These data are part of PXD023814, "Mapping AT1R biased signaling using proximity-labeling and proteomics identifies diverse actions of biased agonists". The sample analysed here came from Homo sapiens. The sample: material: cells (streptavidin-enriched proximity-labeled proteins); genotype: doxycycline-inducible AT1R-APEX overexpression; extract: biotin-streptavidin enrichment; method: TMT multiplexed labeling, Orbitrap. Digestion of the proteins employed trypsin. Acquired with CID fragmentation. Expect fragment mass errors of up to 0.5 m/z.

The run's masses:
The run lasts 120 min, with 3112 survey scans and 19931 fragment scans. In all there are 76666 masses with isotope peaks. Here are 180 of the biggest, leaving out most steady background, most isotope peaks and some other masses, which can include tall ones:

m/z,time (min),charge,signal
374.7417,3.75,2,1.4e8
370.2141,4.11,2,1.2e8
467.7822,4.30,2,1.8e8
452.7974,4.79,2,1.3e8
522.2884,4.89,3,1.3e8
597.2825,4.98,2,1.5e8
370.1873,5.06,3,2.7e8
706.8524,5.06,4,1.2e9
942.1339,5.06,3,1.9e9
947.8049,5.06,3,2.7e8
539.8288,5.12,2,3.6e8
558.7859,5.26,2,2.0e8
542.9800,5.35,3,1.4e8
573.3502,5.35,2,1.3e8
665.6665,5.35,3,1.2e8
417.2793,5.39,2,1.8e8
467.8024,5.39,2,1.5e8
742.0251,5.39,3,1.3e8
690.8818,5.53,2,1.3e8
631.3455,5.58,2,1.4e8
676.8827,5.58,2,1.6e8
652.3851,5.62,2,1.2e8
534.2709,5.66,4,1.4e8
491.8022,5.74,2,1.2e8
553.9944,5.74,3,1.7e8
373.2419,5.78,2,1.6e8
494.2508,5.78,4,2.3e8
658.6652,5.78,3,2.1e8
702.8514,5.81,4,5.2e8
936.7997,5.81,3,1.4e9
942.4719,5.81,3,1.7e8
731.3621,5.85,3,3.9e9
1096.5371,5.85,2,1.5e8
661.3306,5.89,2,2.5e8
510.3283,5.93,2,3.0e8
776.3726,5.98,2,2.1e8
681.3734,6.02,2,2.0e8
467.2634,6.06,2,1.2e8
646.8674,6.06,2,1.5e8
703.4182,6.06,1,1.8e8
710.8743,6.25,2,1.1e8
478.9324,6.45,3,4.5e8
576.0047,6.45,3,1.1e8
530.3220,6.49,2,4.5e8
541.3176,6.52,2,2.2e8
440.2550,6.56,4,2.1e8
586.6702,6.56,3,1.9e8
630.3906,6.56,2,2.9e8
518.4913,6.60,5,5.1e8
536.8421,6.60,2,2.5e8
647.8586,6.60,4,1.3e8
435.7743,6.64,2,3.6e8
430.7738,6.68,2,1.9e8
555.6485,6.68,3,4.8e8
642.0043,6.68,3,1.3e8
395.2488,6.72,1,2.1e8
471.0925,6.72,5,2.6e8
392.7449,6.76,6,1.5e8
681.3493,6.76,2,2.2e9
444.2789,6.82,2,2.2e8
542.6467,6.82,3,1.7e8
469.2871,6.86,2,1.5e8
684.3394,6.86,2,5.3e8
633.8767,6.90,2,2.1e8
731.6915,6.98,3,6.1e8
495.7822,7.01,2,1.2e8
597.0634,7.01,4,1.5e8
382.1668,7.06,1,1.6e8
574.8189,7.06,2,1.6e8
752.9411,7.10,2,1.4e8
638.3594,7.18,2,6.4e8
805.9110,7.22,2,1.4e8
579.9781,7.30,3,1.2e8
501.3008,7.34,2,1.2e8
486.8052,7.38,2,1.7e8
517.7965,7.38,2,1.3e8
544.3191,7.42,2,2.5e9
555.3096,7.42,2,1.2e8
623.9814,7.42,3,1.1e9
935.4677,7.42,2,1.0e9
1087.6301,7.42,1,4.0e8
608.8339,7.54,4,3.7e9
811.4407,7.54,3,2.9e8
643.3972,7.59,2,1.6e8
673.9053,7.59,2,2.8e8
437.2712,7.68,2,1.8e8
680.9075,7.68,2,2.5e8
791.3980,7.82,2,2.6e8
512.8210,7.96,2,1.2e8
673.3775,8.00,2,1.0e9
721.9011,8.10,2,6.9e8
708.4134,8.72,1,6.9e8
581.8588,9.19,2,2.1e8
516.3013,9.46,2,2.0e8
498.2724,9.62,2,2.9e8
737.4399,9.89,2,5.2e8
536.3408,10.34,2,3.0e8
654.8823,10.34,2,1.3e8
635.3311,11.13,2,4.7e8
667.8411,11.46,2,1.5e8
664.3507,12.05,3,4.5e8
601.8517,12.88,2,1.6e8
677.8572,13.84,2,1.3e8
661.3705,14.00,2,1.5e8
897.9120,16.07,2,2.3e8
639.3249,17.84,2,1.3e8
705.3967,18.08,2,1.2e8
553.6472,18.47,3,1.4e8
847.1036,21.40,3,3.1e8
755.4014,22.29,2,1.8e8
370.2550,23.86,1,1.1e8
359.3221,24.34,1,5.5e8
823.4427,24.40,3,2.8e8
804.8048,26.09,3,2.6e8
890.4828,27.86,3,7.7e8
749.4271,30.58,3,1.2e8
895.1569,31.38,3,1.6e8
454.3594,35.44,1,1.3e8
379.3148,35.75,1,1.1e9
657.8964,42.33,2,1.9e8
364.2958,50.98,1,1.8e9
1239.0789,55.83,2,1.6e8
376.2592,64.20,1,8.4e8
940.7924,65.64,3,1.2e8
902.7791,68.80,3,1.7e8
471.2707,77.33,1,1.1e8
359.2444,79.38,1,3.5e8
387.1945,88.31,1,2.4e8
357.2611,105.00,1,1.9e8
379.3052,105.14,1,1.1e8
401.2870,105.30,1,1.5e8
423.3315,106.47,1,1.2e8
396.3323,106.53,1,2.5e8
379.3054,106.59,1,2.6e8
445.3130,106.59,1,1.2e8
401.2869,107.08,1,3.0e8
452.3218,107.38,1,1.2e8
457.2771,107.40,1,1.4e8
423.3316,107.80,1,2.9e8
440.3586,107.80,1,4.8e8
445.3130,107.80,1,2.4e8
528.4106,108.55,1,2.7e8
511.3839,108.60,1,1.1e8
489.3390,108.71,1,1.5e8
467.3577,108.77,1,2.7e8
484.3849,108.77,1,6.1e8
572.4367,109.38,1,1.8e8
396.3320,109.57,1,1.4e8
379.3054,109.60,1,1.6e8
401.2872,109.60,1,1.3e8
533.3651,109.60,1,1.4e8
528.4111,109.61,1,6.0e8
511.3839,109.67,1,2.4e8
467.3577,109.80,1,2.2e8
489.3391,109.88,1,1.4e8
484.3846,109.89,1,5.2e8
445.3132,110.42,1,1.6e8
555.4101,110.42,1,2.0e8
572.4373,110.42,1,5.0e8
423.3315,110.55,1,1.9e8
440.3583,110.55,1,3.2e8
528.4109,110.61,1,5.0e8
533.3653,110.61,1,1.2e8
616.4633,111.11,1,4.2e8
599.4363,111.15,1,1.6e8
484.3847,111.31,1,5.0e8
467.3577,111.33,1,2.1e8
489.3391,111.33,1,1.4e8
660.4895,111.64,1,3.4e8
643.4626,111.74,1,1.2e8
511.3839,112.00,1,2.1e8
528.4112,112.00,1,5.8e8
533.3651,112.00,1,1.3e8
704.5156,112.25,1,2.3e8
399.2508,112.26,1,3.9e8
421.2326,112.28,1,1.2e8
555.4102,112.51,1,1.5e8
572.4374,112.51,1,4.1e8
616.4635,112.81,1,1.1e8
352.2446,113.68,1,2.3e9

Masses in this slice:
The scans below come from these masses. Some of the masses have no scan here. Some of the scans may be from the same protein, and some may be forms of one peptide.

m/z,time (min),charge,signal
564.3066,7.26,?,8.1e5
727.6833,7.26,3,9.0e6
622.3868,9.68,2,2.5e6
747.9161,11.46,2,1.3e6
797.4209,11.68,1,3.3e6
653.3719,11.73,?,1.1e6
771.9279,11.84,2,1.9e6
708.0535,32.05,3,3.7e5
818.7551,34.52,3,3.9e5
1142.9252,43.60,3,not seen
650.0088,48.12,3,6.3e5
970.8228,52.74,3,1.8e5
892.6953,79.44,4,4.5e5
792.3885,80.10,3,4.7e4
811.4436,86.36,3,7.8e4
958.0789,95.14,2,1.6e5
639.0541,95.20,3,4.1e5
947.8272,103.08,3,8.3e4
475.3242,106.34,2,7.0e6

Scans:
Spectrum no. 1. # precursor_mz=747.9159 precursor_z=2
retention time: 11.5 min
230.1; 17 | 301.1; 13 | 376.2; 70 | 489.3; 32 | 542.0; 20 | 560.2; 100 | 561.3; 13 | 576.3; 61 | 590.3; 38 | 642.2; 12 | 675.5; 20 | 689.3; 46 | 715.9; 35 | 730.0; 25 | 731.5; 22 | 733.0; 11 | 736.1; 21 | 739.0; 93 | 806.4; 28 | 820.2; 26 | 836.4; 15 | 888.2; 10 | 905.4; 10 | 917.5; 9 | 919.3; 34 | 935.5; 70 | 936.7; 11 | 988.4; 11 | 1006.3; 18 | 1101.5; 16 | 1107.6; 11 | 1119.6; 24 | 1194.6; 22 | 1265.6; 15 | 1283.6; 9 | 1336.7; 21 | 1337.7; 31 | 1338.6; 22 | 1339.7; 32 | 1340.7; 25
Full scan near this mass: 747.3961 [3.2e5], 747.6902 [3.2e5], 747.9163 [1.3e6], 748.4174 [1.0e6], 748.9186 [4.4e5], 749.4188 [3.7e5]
Top hit: [+229.1629]-ASGDEMVSLK[+229.1629], probability 99%
From: Heat shock protein HSP 90-alpha (HSP90AA1, P07900)
Ion assignments: b4 at 560.2, p-H2O^2 at 739.0, y6 at 935.5, y1 at 376.2, y3 at 576.3, b5 at 689.3, b7 at 919.3, y2 at 489.3, y5 at 806.4, b6 at 820.2, b9 at 1119.6, y9 at 1194.6, y4 at 675.5, b8 at 1006.3, b9-H2O at 1101.5, b4 M+1 at 561.3, b1 at 301.1, y8 at 1107.6, b8-H2O at 988.4, y6 M+1 at 936.7, y6-H2O at 917.5

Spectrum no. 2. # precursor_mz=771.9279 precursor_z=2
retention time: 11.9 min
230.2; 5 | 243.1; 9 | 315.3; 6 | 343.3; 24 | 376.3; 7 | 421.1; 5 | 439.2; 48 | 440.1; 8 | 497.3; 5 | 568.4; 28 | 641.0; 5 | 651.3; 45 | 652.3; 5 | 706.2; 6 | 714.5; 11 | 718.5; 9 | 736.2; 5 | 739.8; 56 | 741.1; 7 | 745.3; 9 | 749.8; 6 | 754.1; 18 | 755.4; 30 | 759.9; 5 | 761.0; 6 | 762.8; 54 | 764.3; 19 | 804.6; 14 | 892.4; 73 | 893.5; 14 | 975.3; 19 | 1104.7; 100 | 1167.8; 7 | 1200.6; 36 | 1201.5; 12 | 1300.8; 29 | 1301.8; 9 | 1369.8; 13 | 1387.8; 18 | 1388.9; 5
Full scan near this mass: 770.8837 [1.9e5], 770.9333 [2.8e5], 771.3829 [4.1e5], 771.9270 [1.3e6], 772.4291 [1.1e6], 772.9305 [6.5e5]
Top hit: [+229.1629]-LPQPVQPDPVSH, probability 99%
From: Integrin beta-1 (ITGB1, P05556)
Ion assignments: b8 at 1104.7, b6 at 892.4, p-H2O^2 at 762.8, y4 at 439.2, y6 at 651.3, y11 at 1200.6, b10 at 1300.8, b3 at 568.4, b1 at 343.3, y9 at 975.3, b5 at 764.3, b11 at 1387.8, b6 M+1 at 893.5, b11-H2O at 1369.8, y2 at 243.1, b10 M+1 at 1301.8, a1 at 315.3, y6 M+1 at 652.3, b11 M+1 at 1388.9, y4-H2O at 421.1

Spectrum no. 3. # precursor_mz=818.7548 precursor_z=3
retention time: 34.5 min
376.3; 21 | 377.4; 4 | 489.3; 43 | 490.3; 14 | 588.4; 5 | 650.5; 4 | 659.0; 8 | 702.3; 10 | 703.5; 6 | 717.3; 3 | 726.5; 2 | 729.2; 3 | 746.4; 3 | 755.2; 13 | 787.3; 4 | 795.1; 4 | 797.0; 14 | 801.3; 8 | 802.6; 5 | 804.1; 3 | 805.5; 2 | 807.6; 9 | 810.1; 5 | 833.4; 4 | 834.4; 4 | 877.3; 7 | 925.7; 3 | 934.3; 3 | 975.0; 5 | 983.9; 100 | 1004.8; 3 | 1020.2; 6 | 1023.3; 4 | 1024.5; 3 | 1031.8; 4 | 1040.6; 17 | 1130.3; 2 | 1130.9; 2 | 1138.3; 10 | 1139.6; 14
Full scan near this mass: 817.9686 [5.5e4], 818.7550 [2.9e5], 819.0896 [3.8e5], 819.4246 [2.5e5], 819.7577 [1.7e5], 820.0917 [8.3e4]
Top hit: [+229.1629]-PSYDTETDPSEGLMNVLK[+229.1629], probability 90%
From: Calcyclin-binding protein (CACYBP, Q9HB71)
Ion assignments: b16^2 at 983.9, y2 at 489.3, y1 at 376.3, y2 M+1 at 490.3, b12^2 at 755.2, b8 at 1138.3, y4 at 702.3, y10^2 at 659.0, y3 at 588.4, y5 at 833.4, y1 M+1 at 377.4, b7 at 1023.3, b11-H2O^2 at 717.3, b7 M+1 at 1024.5

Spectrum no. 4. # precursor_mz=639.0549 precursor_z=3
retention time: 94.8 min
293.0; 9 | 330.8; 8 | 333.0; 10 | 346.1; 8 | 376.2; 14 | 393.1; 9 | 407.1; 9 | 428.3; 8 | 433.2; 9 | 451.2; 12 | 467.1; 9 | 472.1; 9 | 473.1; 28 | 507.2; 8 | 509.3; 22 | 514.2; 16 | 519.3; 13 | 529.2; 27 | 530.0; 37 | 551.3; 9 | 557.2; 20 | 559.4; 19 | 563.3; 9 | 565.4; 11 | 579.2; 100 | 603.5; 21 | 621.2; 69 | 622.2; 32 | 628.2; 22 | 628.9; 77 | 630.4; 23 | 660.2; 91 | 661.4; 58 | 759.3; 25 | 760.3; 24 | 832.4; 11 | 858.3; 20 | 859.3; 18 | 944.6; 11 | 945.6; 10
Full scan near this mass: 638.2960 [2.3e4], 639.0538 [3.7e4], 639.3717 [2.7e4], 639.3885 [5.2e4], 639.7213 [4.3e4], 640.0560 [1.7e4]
Top hit: [+229.1629]-LLPMFIIVVPGMISR, probability 90%
From: Sodium/myo-inositol cotransporter (SLC5A3, P53794)
Ion assignments: b8^2 at 579.2, y6 at 660.2, b9^2 at 628.9, b7^2 at 529.2, y7 at 759.3, y8 at 858.3, b6 at 944.6, y5 at 563.3, a2 at 428.3, y6^2 at 330.8

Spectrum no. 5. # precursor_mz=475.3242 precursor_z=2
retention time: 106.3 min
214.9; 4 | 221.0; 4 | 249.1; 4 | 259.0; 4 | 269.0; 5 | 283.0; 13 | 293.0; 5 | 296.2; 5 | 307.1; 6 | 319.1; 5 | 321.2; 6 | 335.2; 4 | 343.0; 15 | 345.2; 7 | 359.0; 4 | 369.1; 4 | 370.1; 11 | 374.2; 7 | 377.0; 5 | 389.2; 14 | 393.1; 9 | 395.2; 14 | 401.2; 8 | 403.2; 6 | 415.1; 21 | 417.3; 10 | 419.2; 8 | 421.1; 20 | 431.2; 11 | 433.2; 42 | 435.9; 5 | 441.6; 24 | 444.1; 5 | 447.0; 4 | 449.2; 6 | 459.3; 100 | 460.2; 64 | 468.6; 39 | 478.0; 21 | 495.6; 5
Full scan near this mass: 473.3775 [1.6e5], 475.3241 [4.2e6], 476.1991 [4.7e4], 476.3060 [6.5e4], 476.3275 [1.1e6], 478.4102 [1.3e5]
Top hit: no confident match

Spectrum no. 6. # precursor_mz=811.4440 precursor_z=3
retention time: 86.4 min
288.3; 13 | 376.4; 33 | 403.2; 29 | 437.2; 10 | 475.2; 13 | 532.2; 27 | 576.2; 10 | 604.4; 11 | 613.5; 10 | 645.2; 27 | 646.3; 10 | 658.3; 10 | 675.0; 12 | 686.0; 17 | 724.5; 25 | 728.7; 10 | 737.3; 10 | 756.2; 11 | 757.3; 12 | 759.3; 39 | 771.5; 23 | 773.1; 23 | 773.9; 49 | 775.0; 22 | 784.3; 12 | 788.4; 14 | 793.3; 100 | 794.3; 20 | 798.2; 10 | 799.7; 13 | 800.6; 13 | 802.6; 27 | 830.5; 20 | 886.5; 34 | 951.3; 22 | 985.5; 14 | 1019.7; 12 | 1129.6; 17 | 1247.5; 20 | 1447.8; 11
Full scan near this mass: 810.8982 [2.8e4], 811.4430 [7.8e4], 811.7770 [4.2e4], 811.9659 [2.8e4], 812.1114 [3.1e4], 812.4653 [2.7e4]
Top hit: [+229.1629]-ISLDTPDFTDIVLQLEDIR, probability 99%
From: Low-density lipoprotein receptor-related protein 6 (LRP6, O75581)
Ion assignments: b12^2 at 773.9, b5 at 759.3, y7 at 886.5, y3 at 403.2, y4 at 532.2, y5 at 645.2, b11^2 at 724.5, y6 at 773.1, b15^2 at 951.3, b13^2 at 830.5, b18^2 at 1129.6, y8 at 985.5, y2 at 288.3, b11 at 1447.8, y5 M+1 at 646.3, b4 at 658.3

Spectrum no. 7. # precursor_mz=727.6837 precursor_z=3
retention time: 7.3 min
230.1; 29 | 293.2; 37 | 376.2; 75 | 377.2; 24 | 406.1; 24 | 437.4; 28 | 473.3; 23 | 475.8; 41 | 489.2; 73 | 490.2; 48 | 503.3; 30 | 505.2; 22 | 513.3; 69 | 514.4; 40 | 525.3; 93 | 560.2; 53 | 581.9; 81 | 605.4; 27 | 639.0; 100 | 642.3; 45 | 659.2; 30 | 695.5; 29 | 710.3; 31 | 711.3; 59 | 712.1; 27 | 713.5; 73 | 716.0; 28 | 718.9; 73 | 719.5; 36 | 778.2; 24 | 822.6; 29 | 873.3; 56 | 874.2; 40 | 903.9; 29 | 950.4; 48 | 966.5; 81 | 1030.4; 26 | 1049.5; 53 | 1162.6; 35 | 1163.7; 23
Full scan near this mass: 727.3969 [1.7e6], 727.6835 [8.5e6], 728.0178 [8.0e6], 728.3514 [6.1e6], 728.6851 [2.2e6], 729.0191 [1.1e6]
Top hit: [+229.1629]-EMC[+57.0215]QTC[+57.0215]LGVC[+57.0215]AEHK[+229.1629], probability 99%
From: Integrin beta-1 (ITGB1, P05556)
Ion assignments: y1 at 376.2, y4 at 713.5, y2 at 513.3, y5 at 873.3, y3 at 642.3, y5 M+1 at 874.2, y5^2 at 437.4, b8^2 at 605.4, y1 M+1 at 377.2, b4 at 778.2

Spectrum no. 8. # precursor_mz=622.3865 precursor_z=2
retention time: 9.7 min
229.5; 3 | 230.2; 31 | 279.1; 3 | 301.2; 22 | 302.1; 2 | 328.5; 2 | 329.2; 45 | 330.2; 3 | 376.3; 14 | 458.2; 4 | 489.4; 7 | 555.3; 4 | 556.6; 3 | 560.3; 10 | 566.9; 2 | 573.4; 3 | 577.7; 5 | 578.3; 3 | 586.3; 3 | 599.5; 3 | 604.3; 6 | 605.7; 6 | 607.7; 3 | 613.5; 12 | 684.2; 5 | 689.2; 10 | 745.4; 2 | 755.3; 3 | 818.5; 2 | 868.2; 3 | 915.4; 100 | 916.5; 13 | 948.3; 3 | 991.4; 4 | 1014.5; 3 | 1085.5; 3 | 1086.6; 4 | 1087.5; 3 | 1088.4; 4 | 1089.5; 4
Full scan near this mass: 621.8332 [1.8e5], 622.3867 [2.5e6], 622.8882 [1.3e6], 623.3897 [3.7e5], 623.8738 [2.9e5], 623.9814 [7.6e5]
Top hit: [+229.1629]-VPEEALK[+229.1629], probability 99%
From: Centrosomal protein of 170 kDa (CEP170, Q5SW79) (or a close relative)
Ion assignments: y6 at 915.4, b1 at 329.2, a1 at 301.2, y1 at 376.3, y6 M+1 at 916.5, p-H2O^2 at 613.5, y4 at 689.2, y3 at 560.3, y2 at 489.4, b4 at 684.2, b3 at 555.3, y6^2 at 458.2, b6 at 868.2, b5 at 755.3, y5 at 818.5

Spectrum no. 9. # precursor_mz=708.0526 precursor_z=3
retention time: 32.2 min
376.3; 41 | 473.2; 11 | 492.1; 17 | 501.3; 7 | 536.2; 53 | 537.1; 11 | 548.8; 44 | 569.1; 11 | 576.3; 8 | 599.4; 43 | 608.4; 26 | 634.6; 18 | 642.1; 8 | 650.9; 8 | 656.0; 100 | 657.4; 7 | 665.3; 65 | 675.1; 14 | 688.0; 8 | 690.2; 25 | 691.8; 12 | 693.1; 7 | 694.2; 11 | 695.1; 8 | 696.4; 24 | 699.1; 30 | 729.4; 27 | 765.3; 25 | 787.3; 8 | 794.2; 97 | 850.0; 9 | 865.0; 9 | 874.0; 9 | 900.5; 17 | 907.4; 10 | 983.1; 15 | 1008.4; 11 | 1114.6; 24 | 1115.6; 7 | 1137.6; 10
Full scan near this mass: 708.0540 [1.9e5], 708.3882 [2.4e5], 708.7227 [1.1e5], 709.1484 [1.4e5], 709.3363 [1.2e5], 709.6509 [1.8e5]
Top hit: [+229.1629]-SQNDLLTITLEEC[+57.0215]K[+229.1629], probability 99%
From: Colorectal mutant cancer protein (MCC, P23508)
Ion assignments: b10-H2O^2 at 656.0, y4 or b12^2 at 794.2, y3 at 665.3, y2 at 536.2, b8-H2O^2 at 548.8, b9-H2O^2 at 599.4, y1 at 376.3, b11^2 at 729.4, b9^2 at 608.4, b8 at 1114.6, b6 at 900.5, y6 at 1008.4, y2 M+1 at 537.1, y5 at 907.4, b13^2 at 874.0, b13-H2O^2 at 865.0, b5 at 787.3, b8 M+1 at 1115.6, b7^2 at 501.3

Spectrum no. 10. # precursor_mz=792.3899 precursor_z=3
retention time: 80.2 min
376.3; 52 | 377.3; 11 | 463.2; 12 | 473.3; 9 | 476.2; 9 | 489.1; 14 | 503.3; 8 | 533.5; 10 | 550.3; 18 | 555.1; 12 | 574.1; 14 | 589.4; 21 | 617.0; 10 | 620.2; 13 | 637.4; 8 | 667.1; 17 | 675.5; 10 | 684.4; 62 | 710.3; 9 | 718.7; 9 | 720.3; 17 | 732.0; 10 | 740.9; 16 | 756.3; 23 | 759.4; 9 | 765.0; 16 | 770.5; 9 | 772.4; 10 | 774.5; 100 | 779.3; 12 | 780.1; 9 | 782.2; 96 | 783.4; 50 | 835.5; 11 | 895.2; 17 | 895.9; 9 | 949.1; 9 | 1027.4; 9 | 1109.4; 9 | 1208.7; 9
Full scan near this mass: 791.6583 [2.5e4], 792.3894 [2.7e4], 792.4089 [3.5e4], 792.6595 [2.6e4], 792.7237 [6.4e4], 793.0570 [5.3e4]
Top hit: [+229.1629]-VFIMDNC[+57.0215]EELIPEYLNF, probability 99%
From: Heat shock protein HSP 90-alpha (HSP90AA1, P07900)
Ion assignments: y6 at 782.2, b9^2 at 684.4, b3 at 589.4, b4 at 720.3, y7 at 895.2, b10^2 at 740.9, b8^2 at 620.2, b5 at 835.5, b9-H2O^2 at 675.5, b10-H2O^2 at 732.0, b7 at 1109.4, b2 at 476.2

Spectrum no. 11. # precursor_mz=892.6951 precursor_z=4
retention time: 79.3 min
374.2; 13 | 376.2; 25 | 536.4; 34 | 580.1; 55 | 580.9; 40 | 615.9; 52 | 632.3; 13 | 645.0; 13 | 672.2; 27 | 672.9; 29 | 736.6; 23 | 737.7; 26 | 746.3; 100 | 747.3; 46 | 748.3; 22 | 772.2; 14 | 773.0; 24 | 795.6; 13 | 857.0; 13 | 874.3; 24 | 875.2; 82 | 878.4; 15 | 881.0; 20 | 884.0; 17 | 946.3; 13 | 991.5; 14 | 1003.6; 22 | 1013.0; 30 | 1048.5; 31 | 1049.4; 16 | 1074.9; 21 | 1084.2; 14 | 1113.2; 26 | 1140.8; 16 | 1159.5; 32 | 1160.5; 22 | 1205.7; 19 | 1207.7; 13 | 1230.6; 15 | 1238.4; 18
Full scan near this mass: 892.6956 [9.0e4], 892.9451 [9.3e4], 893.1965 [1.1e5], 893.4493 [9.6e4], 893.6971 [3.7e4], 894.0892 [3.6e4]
Top hit: [+229.1629]-TQDQDENVALEAC[+57.0215]EFWLTLAEQPIC[+57.0215]K[+229.1629] as its M+1 isotope, probability 90%
From: Transportin-1 (TNPO1, Q92973)
Ion assignments: y4 at 746.3, b9^2 at 615.9, y4 M+1 at 747.3, y2 at 536.4, b8 at 1159.5, y1 at 376.2, y5 at 874.3, y6 or y14-H2O^2 at 1003.6, b8 M+1 at 1160.5, b9 at 1230.6, b6 at 946.3, y3-NH3 at 632.3, y9^2 at 645.0

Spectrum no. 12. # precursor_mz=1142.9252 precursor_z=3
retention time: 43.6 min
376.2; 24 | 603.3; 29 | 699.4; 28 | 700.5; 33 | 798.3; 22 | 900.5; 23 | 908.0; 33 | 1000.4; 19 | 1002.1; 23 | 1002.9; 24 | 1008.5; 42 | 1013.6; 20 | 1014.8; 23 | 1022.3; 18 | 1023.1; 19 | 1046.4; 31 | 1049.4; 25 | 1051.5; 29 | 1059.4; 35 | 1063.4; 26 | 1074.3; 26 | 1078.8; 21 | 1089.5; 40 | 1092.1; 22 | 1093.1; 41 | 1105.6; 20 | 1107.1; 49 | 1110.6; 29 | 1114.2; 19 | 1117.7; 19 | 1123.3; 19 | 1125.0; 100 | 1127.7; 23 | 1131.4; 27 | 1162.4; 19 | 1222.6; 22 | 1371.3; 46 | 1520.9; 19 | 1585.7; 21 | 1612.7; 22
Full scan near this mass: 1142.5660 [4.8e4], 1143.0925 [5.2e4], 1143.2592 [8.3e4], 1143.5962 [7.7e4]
Top hit: [+229.1629]-NLLEVSEVEQELAC[+57.0215]QNDHSSALQNIK[+229.1629], probability 90%
From: Vacuolar protein sorting-associated protein 45 (VPS45, Q9NRW7)
Ion assignments: y17^2 at 1093.1, y8 at 1089.5, y14^2 at 908.0, y3 at 603.3, b4 at 699.4, y1 at 376.2, b12 at 1612.7, b17-H2O^2 at 1092.1, b5 at 798.3

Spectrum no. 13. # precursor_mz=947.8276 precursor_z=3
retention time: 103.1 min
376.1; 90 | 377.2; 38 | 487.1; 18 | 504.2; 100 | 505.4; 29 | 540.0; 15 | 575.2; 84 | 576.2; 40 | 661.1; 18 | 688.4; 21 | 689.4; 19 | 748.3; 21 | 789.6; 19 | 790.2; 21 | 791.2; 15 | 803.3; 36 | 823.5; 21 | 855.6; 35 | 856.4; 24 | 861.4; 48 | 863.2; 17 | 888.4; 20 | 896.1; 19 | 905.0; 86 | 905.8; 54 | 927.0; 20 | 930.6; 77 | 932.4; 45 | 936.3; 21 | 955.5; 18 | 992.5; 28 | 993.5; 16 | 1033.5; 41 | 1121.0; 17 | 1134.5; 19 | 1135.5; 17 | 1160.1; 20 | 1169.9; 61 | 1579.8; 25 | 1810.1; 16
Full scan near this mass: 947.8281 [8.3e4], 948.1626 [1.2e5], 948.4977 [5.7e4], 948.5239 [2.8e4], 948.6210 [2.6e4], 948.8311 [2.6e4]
Top hit: [+229.1629]-EIFELMQTDLEMVTEDLAQK[+229.1629], probability 99%
From: Ankyrin repeat and IBR domain-containing protein 1 (ANKIB1, Q9P2G1)
Ion assignments: y2 at 504.2, y1 at 376.1, b13^2 at 905.0, y3 at 575.2, b18^2 at 1169.9, b5 or y13^2 at 861.4, y6 at 932.4, y7 at 1033.5, y3 M+1 at 576.2, y5 at 803.3, b12^2 at 855.6, y2 M+1 at 505.4, b6 at 992.5, y4 at 688.4, b4 at 748.3, b11^2 at 790.2, b17^2 at 1134.5, b13-H2O^2 at 896.1, y2-NH3 at 487.1, b14^2 at 955.5, b6 M+1 at 993.5

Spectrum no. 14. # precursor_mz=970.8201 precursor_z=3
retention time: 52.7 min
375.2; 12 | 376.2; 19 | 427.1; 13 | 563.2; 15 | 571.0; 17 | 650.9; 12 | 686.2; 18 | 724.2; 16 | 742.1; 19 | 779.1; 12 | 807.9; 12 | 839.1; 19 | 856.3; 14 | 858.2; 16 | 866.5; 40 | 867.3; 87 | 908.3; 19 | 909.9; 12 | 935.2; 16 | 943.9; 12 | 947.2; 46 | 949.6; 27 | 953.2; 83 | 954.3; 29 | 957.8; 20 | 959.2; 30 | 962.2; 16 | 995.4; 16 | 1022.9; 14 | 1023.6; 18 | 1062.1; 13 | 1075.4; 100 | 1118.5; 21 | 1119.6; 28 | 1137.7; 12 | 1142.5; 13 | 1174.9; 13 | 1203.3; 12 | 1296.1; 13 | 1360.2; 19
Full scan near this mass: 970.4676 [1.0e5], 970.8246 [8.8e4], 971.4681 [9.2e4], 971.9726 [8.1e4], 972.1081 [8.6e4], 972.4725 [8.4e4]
Top hit: [+229.1629]-IMEFSAPLPLENETEISESGMTVR as its M+1 isotope, probability 35%; else [+229.1629]-IMEFSAPLPLEN[+0.9840]ETEISESGMTVR, probability 25%
Either deamidation, or the instrument picked a heavier isotope.
From: Centrosomal protein of 170 kDa (CEP170, Q5SW79), if the peptide is right
Ion assignments (best match): y17^2 at 953.2, y8 at 866.5, b8 at 1118.5, b6 at 908.3, y5 at 563.2, b16^2 at 1022.9, y7 at 779.1, y3 at 375.2, y17-H2O^2 at 943.9

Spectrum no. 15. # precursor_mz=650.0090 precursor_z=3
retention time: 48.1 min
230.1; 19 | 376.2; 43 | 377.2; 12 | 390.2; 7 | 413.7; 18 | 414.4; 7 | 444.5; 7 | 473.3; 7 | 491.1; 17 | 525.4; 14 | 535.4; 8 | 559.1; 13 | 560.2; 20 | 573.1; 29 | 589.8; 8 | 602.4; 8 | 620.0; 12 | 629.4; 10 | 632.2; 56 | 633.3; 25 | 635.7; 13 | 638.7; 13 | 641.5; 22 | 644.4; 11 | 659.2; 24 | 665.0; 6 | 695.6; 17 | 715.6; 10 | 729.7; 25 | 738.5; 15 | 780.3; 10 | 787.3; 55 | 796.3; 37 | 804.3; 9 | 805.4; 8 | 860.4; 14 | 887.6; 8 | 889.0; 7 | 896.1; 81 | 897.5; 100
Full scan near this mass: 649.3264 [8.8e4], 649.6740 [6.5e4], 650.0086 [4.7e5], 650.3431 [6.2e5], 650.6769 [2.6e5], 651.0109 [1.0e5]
Top hit: [+229.1629]-C[+57.0215]LELFTELAEDK[+229.1629] with a sodium ion in place of a proton (+21.982 Da); the site is not settled, probability 90%
From: Heat shock protein HSP 90-alpha (HSP90AA1, P07900)
Ion assignments: b3 at 632.2, b11^2 or y5-NH3 at 787.3, y1 at 376.2, b7^2 at 573.1, b10^2 at 729.7, b3 M+1 at 633.3, y9^2 at 659.2, y2 at 491.1, y1 M+1 at 377.2, y3 or b8-H2O^2 at 620.0, y11^2 at 780.3, b8^2 at 629.4, y5 at 804.3, y2-H2O at 473.3, b1 at 390.2, b9^2 at 665.0

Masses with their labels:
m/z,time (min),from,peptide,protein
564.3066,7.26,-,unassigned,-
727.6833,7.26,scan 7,[+229.1629]-EMC[+57.0215]QTC[+57.0215]LGVC[+57.0215]AEHK[+229.1629],ITGB1
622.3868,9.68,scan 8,[+229.1629]-VPEEALK[+229.1629],CEP170 (or a close relative)
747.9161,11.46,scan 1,[+229.1629]-ASGDEMVSLK[+229.1629],HSP90AA1
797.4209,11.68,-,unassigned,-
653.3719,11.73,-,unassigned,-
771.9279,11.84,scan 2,[+229.1629]-LPQPVQPDPVSH,ITGB1
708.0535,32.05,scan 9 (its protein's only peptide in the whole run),[+229.1629]-SQNDLLTITLEEC[+57.0215]K[+229.1629],MCC (rests on one peptide)
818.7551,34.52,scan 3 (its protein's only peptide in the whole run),[+229.1629]-PSYDTETDPSEGLMNVLK[+229.1629],CACYBP (rests on one peptide)
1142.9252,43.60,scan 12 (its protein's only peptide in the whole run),[+229.1629]-NLLEVSEVEQELAC[+57.0215]QNDHSSALQNIK[+229.1629],VPS45 (rests on one peptide)
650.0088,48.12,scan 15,[+229.1629]-C[+57.0215]LELFTELAEDK[+229.1629] + a sodium ion in place of a proton (+21.982 Da) (site open),HSP90AA1
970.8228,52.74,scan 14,[+229.1629]-IMEFSAPLPLENETEISESGMTVR as its M+1 isotope (only a guess),"CEP170, if the peptide is right"
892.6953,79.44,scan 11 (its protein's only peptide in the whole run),[+229.1629]-TQDQDENVALEAC[+57.0215]EFWLTLAEQPIC[+57.0215]K[+229.1629] as its M+1 isotope,TNPO1 (rests on one peptide)
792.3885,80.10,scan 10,[+229.1629]-VFIMDNC[+57.0215]EELIPEYLNF,HSP90AA1
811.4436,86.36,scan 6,[+229.1629]-ISLDTPDFTDIVLQLEDIR,LRP6
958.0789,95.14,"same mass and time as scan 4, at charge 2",[+229.1629]-LLPMFIIVVPGMISR,SLC5A3
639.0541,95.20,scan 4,[+229.1629]-LLPMFIIVVPGMISR,SLC5A3
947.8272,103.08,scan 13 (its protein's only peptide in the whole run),[+229.1629]-EIFELMQTDLEMVTEDLAQK[+229.1629],ANKIB1 (rests on one peptide)
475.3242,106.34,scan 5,unassigned,-

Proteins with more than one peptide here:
- Scans 1, 10 and 15: 3 peptides of Heat shock protein HSP 90-alpha (HSP90AA1, P07900). These scans cover residues 368-384, 420-431 and 469-478 of its 732 residues.
- Scans 2 and 7: 2 peptides of Integrin beta-1 (ITGB1, P05556). These scans cover residues 631-644 and 679-690 of its 798 residues.